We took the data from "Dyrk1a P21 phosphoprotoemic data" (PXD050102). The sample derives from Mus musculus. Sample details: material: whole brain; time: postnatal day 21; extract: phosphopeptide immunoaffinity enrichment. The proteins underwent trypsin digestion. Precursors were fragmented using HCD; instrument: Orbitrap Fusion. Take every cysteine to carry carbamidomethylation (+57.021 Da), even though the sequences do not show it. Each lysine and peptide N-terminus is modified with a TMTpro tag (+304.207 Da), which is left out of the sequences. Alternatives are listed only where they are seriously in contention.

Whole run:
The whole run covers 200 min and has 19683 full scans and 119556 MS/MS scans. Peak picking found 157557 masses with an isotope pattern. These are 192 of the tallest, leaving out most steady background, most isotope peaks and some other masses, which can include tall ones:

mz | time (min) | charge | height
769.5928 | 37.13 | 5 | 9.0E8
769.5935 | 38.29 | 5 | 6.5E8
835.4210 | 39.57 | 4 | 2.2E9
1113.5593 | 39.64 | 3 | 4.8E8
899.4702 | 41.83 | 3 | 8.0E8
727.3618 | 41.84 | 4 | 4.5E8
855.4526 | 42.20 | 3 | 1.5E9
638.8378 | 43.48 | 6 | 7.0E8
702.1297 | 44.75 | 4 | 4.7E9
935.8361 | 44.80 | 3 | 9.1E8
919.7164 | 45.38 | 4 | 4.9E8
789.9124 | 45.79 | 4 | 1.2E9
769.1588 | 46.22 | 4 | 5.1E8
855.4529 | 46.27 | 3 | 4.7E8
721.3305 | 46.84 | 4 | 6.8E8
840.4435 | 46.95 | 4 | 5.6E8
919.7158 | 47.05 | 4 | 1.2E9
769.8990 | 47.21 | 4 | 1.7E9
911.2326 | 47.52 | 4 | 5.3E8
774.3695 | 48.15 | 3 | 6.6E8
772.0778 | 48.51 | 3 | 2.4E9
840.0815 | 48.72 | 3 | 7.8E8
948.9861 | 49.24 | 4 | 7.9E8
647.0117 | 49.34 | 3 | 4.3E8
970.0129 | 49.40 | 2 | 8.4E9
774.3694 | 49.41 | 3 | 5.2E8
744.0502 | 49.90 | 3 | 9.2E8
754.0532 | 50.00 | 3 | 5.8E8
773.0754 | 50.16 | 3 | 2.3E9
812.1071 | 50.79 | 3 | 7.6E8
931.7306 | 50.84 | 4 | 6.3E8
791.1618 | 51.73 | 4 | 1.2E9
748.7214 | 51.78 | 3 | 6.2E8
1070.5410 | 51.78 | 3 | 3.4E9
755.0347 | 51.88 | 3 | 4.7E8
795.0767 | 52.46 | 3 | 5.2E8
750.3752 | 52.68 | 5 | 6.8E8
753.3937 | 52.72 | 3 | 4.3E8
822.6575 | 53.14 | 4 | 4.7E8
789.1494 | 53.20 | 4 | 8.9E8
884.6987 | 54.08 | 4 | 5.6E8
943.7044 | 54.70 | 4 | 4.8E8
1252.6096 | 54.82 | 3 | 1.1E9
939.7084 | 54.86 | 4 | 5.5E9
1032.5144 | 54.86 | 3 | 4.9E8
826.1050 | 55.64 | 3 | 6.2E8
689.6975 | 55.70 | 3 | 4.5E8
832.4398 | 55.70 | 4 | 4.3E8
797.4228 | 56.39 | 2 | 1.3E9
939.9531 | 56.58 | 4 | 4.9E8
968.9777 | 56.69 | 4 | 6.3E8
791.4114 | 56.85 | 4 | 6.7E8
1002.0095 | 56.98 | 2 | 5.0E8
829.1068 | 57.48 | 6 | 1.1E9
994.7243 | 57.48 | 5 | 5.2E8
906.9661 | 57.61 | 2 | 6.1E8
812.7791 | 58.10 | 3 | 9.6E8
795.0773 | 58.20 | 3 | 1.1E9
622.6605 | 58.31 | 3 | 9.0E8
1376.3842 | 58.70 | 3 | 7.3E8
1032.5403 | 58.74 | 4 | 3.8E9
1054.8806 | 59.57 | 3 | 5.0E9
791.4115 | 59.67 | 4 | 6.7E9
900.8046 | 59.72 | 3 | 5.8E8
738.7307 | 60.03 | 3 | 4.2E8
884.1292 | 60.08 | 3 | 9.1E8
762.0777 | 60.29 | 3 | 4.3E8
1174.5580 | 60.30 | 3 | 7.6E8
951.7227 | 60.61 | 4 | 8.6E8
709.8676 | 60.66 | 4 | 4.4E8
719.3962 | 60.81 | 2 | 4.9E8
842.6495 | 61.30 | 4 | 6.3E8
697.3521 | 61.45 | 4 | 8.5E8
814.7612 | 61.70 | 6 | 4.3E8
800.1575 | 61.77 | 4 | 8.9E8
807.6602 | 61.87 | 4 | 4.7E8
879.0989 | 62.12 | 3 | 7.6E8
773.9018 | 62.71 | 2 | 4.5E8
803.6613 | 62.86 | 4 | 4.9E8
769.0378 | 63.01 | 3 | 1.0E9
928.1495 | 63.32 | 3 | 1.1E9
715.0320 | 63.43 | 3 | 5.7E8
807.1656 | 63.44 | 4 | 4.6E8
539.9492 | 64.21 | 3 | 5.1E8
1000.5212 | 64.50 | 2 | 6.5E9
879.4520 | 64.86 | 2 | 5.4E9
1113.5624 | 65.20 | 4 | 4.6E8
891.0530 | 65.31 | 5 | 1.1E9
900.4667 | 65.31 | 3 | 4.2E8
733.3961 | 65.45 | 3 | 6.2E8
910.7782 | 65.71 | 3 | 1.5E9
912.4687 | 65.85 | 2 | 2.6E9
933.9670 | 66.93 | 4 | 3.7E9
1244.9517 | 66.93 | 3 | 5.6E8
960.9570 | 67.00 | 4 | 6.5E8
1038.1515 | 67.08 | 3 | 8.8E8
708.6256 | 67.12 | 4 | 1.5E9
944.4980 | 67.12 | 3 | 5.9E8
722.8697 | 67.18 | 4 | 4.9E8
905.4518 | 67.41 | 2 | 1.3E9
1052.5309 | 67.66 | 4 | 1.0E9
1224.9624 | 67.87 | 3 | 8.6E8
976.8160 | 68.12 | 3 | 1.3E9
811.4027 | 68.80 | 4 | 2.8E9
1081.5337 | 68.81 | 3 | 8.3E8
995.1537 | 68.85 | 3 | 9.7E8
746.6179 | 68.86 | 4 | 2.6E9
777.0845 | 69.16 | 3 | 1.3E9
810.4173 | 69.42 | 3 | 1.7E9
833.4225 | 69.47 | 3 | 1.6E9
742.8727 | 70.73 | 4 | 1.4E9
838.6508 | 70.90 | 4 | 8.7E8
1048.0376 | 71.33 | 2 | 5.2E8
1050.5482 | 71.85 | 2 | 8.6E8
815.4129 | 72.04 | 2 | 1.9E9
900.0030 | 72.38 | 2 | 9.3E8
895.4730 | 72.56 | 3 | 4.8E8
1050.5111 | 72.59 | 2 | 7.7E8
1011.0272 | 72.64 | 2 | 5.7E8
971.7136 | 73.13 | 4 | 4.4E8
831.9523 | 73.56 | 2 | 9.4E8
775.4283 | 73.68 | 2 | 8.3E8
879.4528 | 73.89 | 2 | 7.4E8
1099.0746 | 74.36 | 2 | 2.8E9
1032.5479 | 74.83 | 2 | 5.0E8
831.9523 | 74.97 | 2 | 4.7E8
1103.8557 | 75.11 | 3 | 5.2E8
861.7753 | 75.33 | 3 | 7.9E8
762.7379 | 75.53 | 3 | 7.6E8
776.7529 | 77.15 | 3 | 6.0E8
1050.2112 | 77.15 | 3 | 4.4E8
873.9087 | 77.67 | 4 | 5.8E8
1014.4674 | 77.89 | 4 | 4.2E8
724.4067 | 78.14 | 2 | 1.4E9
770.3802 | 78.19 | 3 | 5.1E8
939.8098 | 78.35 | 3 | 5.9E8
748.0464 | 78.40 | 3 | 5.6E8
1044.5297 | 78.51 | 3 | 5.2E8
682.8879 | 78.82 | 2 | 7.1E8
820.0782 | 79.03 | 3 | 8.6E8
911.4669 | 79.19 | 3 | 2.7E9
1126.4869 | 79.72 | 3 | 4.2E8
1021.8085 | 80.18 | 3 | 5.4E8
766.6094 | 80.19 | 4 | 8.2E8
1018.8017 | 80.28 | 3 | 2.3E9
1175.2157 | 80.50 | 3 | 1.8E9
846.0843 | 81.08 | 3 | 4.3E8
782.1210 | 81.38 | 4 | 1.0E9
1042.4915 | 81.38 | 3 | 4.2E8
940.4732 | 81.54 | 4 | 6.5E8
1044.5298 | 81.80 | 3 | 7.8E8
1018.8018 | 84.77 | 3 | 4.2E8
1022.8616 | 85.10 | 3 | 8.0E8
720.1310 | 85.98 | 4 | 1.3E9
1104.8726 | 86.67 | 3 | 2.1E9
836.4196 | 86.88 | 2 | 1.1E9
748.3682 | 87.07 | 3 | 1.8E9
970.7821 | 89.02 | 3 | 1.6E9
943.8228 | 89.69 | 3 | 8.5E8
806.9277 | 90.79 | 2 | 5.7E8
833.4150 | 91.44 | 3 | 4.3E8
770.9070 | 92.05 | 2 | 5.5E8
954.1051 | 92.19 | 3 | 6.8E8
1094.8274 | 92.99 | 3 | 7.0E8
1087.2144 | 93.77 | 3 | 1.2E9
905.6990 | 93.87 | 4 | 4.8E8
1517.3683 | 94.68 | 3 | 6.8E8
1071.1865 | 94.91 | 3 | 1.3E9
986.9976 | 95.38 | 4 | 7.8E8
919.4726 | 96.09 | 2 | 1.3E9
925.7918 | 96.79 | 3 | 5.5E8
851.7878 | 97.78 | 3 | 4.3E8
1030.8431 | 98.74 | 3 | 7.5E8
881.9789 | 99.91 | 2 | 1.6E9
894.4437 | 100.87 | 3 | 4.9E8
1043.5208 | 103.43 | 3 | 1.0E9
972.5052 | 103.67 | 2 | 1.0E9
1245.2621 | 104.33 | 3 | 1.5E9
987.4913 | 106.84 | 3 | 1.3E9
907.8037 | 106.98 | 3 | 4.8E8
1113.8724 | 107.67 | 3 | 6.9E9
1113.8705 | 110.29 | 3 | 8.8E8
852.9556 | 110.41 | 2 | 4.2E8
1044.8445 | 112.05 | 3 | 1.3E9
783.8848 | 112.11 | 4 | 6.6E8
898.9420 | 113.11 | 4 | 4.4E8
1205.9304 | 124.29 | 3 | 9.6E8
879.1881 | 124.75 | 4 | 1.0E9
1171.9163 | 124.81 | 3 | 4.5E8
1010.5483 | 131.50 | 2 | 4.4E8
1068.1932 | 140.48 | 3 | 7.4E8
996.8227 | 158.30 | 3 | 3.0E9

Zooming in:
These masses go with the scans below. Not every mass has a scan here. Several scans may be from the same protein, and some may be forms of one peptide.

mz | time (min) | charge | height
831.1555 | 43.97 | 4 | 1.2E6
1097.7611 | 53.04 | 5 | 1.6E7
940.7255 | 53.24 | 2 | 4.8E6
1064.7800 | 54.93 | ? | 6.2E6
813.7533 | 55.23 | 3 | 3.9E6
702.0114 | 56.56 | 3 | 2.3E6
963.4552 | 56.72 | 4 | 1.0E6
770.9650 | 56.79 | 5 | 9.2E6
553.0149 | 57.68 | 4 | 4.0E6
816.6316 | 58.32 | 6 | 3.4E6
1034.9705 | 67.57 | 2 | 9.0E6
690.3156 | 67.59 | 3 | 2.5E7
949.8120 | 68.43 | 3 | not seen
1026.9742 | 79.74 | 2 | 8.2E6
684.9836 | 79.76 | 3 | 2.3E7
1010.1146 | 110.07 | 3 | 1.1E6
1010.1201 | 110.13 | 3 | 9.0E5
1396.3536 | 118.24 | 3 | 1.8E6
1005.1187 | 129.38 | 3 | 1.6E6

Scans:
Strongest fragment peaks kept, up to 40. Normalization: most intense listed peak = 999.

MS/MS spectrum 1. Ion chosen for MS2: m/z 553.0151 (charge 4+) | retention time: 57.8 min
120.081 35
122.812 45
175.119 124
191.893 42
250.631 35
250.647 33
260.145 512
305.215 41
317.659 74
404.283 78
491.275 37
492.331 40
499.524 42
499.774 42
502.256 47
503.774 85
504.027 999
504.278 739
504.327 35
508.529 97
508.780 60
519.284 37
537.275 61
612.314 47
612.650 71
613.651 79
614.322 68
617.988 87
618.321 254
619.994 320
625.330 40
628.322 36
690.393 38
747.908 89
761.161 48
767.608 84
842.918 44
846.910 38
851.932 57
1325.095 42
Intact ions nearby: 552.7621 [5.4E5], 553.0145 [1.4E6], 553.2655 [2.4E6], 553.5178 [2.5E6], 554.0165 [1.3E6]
Candidate peptides:
* VFKS[+79.9663]ES[+79.9663]EDGMRR (90%)
Protein: Sodium channel protein type 8 subunit alpha (Scn8a, Q9WTU3)
Fragment matches: y4^2 (260.145); y1 (175.119); b1 (404.283); y5^2 (317.659); y4-NH3 (502.256); cleaved tag (305.215); b3^2 (492.331); y4 (519.284); immonium F (120.081)

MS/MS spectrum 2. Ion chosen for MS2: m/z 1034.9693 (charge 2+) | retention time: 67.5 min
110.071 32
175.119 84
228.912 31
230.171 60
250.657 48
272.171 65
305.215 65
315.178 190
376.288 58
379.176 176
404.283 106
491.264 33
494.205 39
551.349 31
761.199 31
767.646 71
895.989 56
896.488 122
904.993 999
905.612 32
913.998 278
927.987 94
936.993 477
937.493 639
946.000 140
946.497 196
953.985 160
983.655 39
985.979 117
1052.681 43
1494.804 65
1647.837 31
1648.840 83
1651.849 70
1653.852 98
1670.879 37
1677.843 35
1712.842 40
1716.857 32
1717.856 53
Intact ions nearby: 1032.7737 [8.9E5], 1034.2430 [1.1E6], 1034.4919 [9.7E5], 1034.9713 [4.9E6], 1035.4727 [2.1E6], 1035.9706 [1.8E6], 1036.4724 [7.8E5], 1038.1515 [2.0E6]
Relative to scan 1, this peptide measures about 140.11 Da lighter. The peaks in common include that scan's b1 and y1. Moved by the same mass: that scan's y4 to 379.176 (y3 here).
Candidate peptides:
* VFKS[+79.9663]ES[+79.9663]EDGM[+15.9949]R (90%)
Protein: Sodium channel protein type 8 subunit alpha (Scn8a, Q9WTU3)
Fragment matches: y3-CH4SO (315.178); y3 (379.176); prec-H3PO4^2 (985.979); b1 (404.283); y1 (175.119); cleaved tag (305.215); a1 (376.288); b4-H3PO4 (1052.681); b3 (983.655); y4 (494.205); b2 (551.349)

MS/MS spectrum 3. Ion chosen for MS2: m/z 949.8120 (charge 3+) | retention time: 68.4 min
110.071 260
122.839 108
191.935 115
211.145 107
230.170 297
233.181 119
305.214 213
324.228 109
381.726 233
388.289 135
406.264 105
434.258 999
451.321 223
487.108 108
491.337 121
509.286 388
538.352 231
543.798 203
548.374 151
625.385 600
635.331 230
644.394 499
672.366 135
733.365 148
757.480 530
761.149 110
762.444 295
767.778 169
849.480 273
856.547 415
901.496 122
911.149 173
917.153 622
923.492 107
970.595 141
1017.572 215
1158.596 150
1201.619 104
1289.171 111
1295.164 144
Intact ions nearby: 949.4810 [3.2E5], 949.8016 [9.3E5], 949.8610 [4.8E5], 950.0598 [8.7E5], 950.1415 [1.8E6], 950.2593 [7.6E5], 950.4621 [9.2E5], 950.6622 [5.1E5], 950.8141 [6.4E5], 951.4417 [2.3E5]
Candidate peptides:
* EPIIVNGQETYDS[+79.9663]PASHSSK (99%)
Protein: Isoform 3 of Membrane-associated guanylate kinase, WW and PDZ domain-containing protein 1 (Magi1, Q6RHR9-3) (or a close relative)
Fragment matches: b1 (434.258); prec-H3PO4^3 (917.153); y3 (625.385); b4 (757.480); b3 (644.394); b5 (856.547); y7^2 (509.286); y4 (762.444); y5 (849.480); immonium H (110.071); y4^2 (381.726); y2 (538.352); y1 (451.321); y7 (1017.572); cleaved tag (305.214); y8-H3PO4^2 (543.798); y19-H3PO4^2 (1158.596); y11-H3PO4^2 (733.365); b6 (970.595); internal PII (324.228); internal PI (211.145); a1 (406.264); y9-H3PO4 (1201.619)

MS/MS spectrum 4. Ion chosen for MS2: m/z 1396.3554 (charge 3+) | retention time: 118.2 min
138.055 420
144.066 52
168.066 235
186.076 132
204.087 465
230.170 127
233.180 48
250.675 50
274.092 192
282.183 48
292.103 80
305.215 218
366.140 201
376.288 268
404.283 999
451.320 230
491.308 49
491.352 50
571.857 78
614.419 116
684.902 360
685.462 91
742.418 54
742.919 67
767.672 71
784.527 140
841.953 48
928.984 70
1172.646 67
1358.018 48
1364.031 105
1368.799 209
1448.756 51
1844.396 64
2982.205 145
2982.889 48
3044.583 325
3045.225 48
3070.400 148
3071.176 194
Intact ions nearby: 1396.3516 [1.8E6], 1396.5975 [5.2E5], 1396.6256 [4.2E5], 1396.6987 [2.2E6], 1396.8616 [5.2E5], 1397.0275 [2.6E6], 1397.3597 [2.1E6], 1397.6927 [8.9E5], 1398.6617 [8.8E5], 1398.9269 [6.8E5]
Candidate peptides:
* VPIAVGESDFENLNTEDVSS[+79.9663]ESDPEGSKDK (25%)
* VPIAVGESDFENLNTEDVSSES[+79.9663]DPEGSKDK (25%)
* VPIAVGESDFENLNTEDVS[+79.9663]SESDPEGSKDK (25%)
* VPIAVGESDFENLNT[+79.9663]EDVSSESDPEGSKDK (15%)
Protein: Sodium channel protein type 8 subunit alpha (Scn8a, Q9WTU3)
Fragment matches, taking the likeliest candidate: b1 (404.283); y7^2 (684.902); a1 (376.288); y1 (451.320); cleaved tag (305.215); y7 (1368.799); b5 (784.527); b3 (614.419); b4 (685.462); y5^2 (571.857); b9 (1172.646); y8^2 isotope (742.919); y8^2 (742.418); b11 (1448.756); internal PIA (282.183)

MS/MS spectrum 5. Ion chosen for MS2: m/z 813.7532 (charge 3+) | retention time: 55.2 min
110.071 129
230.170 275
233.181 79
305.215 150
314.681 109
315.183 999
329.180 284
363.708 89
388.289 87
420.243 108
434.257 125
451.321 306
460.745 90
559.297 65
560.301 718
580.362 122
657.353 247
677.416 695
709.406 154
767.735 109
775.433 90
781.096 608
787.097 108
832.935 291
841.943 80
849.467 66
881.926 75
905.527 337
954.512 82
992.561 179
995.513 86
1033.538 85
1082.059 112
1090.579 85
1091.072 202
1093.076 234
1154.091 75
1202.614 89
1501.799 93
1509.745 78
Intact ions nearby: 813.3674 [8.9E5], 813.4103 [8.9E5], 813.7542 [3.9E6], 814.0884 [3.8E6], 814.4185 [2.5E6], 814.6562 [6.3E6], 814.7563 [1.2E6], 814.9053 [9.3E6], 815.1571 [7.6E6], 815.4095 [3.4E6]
Candidate peptides:
* ELS[+79.9663]EGEEKGDPEK (99%)
Protein: Sodium channel protein type 8 subunit alpha (Scn8a, Q9WTU3)
Fragment matches: y3 (677.416); prec-H3PO4^3 (781.096); y1 (451.321); b10-H3PO4^2 (832.935); cleaved tag (305.215); b1 (434.257); y2 (580.362); y12-H3PO4^2 (954.512); b10^2 (881.926); y5 (849.467)

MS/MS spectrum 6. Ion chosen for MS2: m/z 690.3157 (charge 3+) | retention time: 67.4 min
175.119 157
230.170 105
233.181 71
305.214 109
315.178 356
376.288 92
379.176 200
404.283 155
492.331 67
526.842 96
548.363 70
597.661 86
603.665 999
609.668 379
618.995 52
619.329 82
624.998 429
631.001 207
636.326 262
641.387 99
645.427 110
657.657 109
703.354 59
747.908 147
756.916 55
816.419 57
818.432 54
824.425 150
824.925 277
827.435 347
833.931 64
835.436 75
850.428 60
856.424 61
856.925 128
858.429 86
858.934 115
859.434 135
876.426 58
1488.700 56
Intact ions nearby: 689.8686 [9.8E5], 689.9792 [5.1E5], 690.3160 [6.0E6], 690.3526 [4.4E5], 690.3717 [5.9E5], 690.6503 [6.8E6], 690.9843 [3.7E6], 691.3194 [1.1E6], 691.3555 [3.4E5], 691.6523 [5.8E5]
The same neutral mass as scan 2, in a different charge state and at about the same time. Shared peaks include that scan's b1, y1 and y3.
Candidate peptides:
* VFKS[+79.9663]ES[+79.9663]EDGM[+15.9949]R (90%)
Protein: Sodium channel protein type 8 subunit alpha (Scn8a, Q9WTU3)
Fragment matches: y3-CH4SO (315.178); y3 (379.176); y1 (175.119); b1 (404.283); prec-H3PO4^3 (657.657); cleaved tag (305.214); b4-H3PO4^2 (526.842); a1 (376.288); b3^2 (492.331)

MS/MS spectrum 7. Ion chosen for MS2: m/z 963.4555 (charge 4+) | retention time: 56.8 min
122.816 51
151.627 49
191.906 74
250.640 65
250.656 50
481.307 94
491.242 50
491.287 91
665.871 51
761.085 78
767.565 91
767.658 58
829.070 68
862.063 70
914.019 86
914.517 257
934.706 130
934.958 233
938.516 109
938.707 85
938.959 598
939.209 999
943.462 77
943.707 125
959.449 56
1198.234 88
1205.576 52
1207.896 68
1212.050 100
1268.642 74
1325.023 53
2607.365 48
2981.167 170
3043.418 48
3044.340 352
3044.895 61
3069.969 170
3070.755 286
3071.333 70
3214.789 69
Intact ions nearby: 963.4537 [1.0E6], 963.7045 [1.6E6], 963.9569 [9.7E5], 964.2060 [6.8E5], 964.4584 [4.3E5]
Candidate peptides:
* KSHS[+79.9663]ANDSEEFFREDDSGADLHNATNLR (50%)
* KS[+79.9663]HSANDSEEFFREDDSGADLHNATNLR (5%)
Protein: Uncharacterized protein KIAA0930 homolog (Q3UE31), if the peptide is right
Fragment matches, taking the likeliest candidate: prec-H3PO4^4 isotope (939.209); prec-H3PO4^4 (938.959); y8 (938.516); y21^2 (1212.050); b3^2 (481.307); y12 (1268.642); b7-H3PO4^2 (665.871)

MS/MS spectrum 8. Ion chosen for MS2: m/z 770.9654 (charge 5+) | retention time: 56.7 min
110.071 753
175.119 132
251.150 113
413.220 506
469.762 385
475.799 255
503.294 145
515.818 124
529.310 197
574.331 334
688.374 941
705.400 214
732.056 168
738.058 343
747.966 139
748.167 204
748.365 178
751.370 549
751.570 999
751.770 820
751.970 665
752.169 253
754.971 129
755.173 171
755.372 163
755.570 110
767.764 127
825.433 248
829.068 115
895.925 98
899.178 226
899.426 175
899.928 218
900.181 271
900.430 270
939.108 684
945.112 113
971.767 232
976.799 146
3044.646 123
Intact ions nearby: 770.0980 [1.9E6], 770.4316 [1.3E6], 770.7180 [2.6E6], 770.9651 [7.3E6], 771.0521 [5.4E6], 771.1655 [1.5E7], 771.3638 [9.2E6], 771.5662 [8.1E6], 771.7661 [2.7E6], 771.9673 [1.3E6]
Candidate peptides:
* KS[+79.9663]HSANDSEEFFREDDSGADLHNATNLR (50%)
* KSHS[+79.9663]ANDSEEFFREDDSGADLHNATNLR (35%)
Protein: Uncharacterized protein KIAA0930 homolog (Q3UE31), if the peptide is right
Fragment matches, taking the likeliest candidate: prec-H3PO4^5 isotope (751.570); y6 (688.374); prec-H3PO4^5 2nd isotope (751.770); immonium H (110.071); prec-H3PO4^5 3rd isotope (751.970); prec-H3PO4^5 (751.370); y7^2 (413.220); y8^2 (469.762); y5 (574.331); y7 (825.433); b20^3 (971.767); y4 (503.294); y1 (175.119); b4-H3PO4^2 (515.818)

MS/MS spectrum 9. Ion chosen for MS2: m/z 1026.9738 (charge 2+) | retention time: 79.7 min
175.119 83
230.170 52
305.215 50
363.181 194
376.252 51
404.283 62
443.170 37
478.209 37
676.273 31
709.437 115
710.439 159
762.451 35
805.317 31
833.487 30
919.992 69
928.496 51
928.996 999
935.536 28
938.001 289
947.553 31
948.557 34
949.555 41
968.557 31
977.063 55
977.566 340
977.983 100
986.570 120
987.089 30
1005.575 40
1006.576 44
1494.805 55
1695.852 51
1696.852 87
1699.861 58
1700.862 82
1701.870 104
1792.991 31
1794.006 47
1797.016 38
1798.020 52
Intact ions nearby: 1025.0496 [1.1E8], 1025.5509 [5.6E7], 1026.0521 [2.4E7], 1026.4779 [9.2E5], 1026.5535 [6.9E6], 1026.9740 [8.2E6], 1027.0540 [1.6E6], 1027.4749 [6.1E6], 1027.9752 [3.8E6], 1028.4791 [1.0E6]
Against scan 2, the neutral mass is about 15.99 Da lighter. The peaks in common include scan 2's b1 and y1. Moved by the same mass: scan 2's y3 to 363.181, y4 to 478.209.
Candidate peptides:
* VFKS[+79.9663]ES[+79.9663]EDGMR (90%)
Protein: Sodium channel protein type 8 subunit alpha (Scn8a, Q9WTU3)
Fragment matches: y3 (363.181); prec-H3PO4^2 (977.983); y1 (175.119); b1 (404.283); cleaved tag (305.215); y4 (478.209); y6-H3PO4 (676.273); y7-H3PO4 (805.317)

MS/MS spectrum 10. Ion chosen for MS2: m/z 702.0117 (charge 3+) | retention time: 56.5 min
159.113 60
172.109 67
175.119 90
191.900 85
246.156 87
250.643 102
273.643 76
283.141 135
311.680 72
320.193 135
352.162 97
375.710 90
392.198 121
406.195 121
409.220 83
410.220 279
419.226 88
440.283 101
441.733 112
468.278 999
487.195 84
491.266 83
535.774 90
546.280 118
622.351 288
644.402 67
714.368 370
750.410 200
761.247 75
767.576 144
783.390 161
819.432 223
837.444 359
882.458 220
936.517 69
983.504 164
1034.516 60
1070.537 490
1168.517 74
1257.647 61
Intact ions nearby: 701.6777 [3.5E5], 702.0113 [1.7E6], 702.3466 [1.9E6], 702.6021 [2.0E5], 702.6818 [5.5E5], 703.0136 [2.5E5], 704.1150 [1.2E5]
Candidate peptides:
* YPGQSVSTVS[+79.9663]PAHYAR (99%)
Protein: Phosphatidylinositol 4-phosphate 5-kinase-like protein 1 (Pip5kl1, Q6U7H8)
Fragment matches: b1 (468.278); y10-H3PO4 (1070.537); y6 (714.368); b5 (837.444); b3 (622.351); b5-H2O (819.432); y8-H3PO4 (882.458); b4 (750.410); y9-H3PO4 (983.504); y7-H3PO4 (783.390); internal PGQ (283.141); y4 (546.280); y8-H3PO4^2 (441.733); a1 (440.283); y10-H3PO4^2 (535.774); y1 (175.119); y2 (246.156); y3 (409.220); y4^2 (273.643); y10 (1168.517); b6 (936.517)

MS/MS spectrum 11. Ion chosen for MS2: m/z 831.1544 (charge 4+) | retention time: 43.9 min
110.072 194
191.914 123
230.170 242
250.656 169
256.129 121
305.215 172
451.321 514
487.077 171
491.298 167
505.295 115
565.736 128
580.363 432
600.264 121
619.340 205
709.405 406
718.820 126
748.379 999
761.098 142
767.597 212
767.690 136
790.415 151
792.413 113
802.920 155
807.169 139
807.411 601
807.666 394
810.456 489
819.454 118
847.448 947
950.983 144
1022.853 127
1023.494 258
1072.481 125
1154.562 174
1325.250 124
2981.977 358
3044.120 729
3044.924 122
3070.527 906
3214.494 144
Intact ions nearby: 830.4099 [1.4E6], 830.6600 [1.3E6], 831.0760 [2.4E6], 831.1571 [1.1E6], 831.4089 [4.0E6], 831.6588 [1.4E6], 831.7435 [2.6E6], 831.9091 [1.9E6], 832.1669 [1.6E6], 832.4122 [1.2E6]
Candidate peptides:
* AENEVPS[+79.9663]PASSHHSSNQPASLTEEK (65%)
* AENEVPSPASSHHS[+79.9663]SNQPASLTEEK (5%)
* AENEVPSPASS[+79.9663]HHSSNQPASLTEEK (5%)
* AENEVPSPAS[+79.9663]SHHSSNQPASLTEEK (5%)
Protein: Isoform 3 of Membrane-associated guanylate kinase, WW and PDZ domain-containing protein 1 (Magi1, Q6RHR9-3) (or a close relative)
Fragment matches, taking the likeliest candidate: b4 (748.379); b5 (847.448); y1 (451.321); y4 (810.456); y2 (580.363); y3 (709.405); b17-H3PO4^2 (1023.494); b3 (619.340); immonium H (110.072); cleaved tag (305.215); b17^2 (1072.481); internal PAS (256.129); a5 (819.454); b2 (505.295)

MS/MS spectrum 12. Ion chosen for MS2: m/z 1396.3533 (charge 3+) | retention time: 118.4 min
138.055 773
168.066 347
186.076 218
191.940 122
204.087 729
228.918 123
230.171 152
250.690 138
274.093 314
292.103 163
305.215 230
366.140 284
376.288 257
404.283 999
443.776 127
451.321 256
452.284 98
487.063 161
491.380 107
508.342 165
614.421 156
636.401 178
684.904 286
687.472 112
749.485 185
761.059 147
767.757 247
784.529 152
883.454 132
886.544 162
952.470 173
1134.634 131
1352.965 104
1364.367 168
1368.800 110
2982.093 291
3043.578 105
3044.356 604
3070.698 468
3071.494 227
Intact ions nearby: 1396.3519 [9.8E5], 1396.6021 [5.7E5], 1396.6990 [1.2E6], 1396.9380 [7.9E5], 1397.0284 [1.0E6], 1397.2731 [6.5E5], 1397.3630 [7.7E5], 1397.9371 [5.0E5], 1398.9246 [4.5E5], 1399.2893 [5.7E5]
Candidate peptides:
* VPIAVGES[+79.9663]DFENLNTEDVSSESDPEGSKDK (35%)
* VPIAVGESDFENLNTEDVSSES[+79.9663]DPEGSKDK (5%)
* VPIAVGESDFENLNTEDVSS[+79.9663]ESDPEGSKDK (5%)
* VPIAVGESDFENLNTEDVS[+79.9663]SESDPEGSKDK (5%)
Protein: Sodium channel protein type 8 subunit alpha (Scn8a, Q9WTU3), if the peptide is right
Fragment matches, taking the likeliest candidate: b1 (404.283); y7^2 (684.904); a1 (376.288); y1 (451.321); cleaved tag (305.215); b3 (614.421); b5 (784.529); y7 (1368.800)

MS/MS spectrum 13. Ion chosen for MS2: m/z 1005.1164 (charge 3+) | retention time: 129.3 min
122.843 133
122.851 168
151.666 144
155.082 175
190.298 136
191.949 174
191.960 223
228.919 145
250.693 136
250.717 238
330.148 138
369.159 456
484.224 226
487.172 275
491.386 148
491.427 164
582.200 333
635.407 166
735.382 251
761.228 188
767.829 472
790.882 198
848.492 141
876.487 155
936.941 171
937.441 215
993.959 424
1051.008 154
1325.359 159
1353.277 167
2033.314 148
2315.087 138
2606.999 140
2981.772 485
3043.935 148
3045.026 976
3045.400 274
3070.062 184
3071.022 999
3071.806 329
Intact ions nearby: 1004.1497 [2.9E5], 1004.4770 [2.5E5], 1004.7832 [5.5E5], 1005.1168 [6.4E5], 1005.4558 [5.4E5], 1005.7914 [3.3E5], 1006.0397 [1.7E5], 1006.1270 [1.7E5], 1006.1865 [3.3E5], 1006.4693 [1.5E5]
Candidate peptides:
* RGDGSVPEYGGSNYENIPSFPGMT[+79.9663]P isolated at M+1 (80%)
Protein: Isoform 3 of Membrane-associated guanylate kinase, WW and PDZ domain-containing protein 1 (Magi1, Q6RHR9-3) (or a close relative), if the peptide is right
Fragment matches: b16^2 (993.959); y5 (582.200); y5-H3PO4 (484.224); b15^2 isotope (937.441); b13^2 (790.882); b15^2 (936.941); b6 (876.487); a6 (848.492); y3-H3PO4 (330.148)

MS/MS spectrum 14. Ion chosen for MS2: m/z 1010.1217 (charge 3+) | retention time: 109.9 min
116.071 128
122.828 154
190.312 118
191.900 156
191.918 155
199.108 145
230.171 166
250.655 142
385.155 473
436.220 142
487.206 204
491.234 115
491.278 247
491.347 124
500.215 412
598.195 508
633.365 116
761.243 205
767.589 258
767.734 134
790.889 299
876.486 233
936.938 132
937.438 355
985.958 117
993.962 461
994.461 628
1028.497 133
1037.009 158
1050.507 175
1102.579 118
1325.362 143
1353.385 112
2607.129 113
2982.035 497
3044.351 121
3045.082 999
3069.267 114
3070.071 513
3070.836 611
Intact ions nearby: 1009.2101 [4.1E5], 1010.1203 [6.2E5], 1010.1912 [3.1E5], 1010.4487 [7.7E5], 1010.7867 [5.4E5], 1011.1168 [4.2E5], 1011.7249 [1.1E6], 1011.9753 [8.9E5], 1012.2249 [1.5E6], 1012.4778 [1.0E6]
Candidate peptides:
* RGDGSVPEYGGSNYENIPSFPGM[+15.9949]T[+79.9663]P (90%)
Protein: Isoform 3 of Membrane-associated guanylate kinase, WW and PDZ domain-containing protein 1 (Magi1, Q6RHR9-3) (or a close relative)
Fragment matches: b16^2 isotope (994.461); y5 (598.195); b16^2 (993.962); y5-H3PO4 (500.215); b13^2 (790.889); b6 (876.486); b17^2 (1050.507); y2-H3PO4 (199.108); b15^2 (936.938); y1 (116.071); b8 (1102.579); b3 (633.365)

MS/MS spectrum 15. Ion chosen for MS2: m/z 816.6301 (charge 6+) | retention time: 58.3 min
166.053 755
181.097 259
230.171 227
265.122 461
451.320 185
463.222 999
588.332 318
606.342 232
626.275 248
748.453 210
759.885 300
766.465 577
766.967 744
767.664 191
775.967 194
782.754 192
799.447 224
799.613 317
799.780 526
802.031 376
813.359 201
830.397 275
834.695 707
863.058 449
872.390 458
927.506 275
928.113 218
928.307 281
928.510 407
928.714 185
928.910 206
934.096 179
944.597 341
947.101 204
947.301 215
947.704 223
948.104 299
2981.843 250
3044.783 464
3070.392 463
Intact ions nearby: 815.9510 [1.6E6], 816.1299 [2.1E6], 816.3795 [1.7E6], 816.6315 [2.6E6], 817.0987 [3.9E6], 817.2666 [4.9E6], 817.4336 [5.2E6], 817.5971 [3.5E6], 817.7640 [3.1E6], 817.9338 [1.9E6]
Candidate peptides: unidentified

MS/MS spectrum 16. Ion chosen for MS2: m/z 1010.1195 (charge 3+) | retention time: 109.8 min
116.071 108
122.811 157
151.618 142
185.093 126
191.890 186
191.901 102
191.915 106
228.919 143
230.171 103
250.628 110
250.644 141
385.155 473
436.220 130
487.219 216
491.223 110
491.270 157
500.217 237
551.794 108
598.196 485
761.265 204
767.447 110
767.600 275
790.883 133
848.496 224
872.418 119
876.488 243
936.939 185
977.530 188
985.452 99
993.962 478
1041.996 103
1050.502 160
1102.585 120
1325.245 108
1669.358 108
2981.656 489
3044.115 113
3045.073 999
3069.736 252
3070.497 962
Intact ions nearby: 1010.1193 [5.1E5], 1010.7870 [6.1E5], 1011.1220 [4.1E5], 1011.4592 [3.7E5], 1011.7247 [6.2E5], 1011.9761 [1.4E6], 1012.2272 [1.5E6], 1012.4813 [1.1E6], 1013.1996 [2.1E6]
Same precursor as scan 14 and at about the same time. The peaks in common include that scan's b6, b8, b13^2, b15^2, b16^2, b17^2, y1 and y5.
Candidate peptides:
* RGDGSVPEYGGSNYENIPSFPGM[+15.9949]T[+79.9663]P (85%)
Protein: Isoform 3 of Membrane-associated guanylate kinase, WW and PDZ domain-containing protein 1 (Magi1, Q6RHR9-3) (or a close relative)
Fragment matches: y5 (598.196); b16^2 (993.962); b6 (876.488); y5-H3PO4 (500.217); a6 (848.496); b15^2 (936.939); b17^2 (1050.502); b13^2 (790.883); b8 (1102.585); b14^2 (872.418); b8^2 (551.794); y1 (116.071); b17-NH3^2 (1041.996); b16-NH3^2 (985.452)

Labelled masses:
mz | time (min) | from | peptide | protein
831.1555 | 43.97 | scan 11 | AENEVPS[+79.9663]PASSHHSSNQPASLTEEK (site uncertain) | Magi1 (or a close relative)
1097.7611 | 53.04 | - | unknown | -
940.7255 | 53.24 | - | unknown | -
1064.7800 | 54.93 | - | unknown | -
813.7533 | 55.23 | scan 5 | ELS[+79.9663]EGEEKGDPEK | Scn8a
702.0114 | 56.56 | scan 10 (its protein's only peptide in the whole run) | YPGQSVSTVS[+79.9663]PAHYAR | Pip5kl1 (rests on one peptide)
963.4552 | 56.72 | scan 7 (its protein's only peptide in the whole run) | KSHS[+79.9663]ANDSEEFFREDDSGADLHNATNLR (uncertain) | Uncharacterized protein KIAA0930 homolog (Q3UE31), if the peptide is right (rests on one peptide)
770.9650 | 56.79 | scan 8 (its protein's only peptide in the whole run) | KS[+79.9663]HSANDSEEFFREDDSGADLHNATNLR (only a guess) | Uncharacterized protein KIAA0930 homolog (Q3UE31), if the peptide is right (rests on one peptide)
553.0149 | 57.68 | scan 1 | VFKS[+79.9663]ES[+79.9663]EDGMRR | Scn8a
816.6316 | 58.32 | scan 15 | unknown | -
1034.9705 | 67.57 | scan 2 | VFKS[+79.9663]ES[+79.9663]EDGM[+15.9949]R | Scn8a
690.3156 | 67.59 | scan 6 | VFKS[+79.9663]ES[+79.9663]EDGM[+15.9949]R | Scn8a
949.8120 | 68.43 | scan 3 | EPIIVNGQETYDS[+79.9663]PASHSSK | Magi1 (or a close relative)
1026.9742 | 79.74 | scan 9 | VFKS[+79.9663]ES[+79.9663]EDGMR | Scn8a
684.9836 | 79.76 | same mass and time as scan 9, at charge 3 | VFKS[+79.9663]ES[+79.9663]EDGMR | Scn8a
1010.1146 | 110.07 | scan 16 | RGDGSVPEYGGSNYENIPSFPGM[+15.9949]T[+79.9663]P | Magi1 (or a close relative)
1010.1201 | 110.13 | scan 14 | RGDGSVPEYGGSNYENIPSFPGM[+15.9949]T[+79.9663]P | Magi1 (or a close relative)
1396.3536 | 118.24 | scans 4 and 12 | VPIAVGES[+79.9663]DFENLNTEDVSSESDPEGSKDK (only a guess) | Scn8a, if the peptide is right
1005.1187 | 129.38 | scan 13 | RGDGSVPEYGGSNYENIPSFPGMT[+79.9663]P isolated at M+1 (uncertain) | Magi1 (or a close relative), if the peptide is right

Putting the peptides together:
- Scans 1, 2, 4, 5, 6 and 9: 4 peptides of Sodium channel protein type 8 subunit alpha (Scn8a, Q9WTU3). These scans cover residues 502-526 and 1094-1123 of its 1978 residues. Scan 12 may belong here too.
- Scans 3, 11, 14 and 16: 3 peptides of Isoform 3 of Membrane-associated guanylate kinase, WW and PDZ domain-containing protein 1 (Magi1, Q6RHR9-3). These scans cover residues 571-590, 924-948 and 1212-1236 of its 1237 residues. Each could also come from a close relative. Scan 13 may belong here too.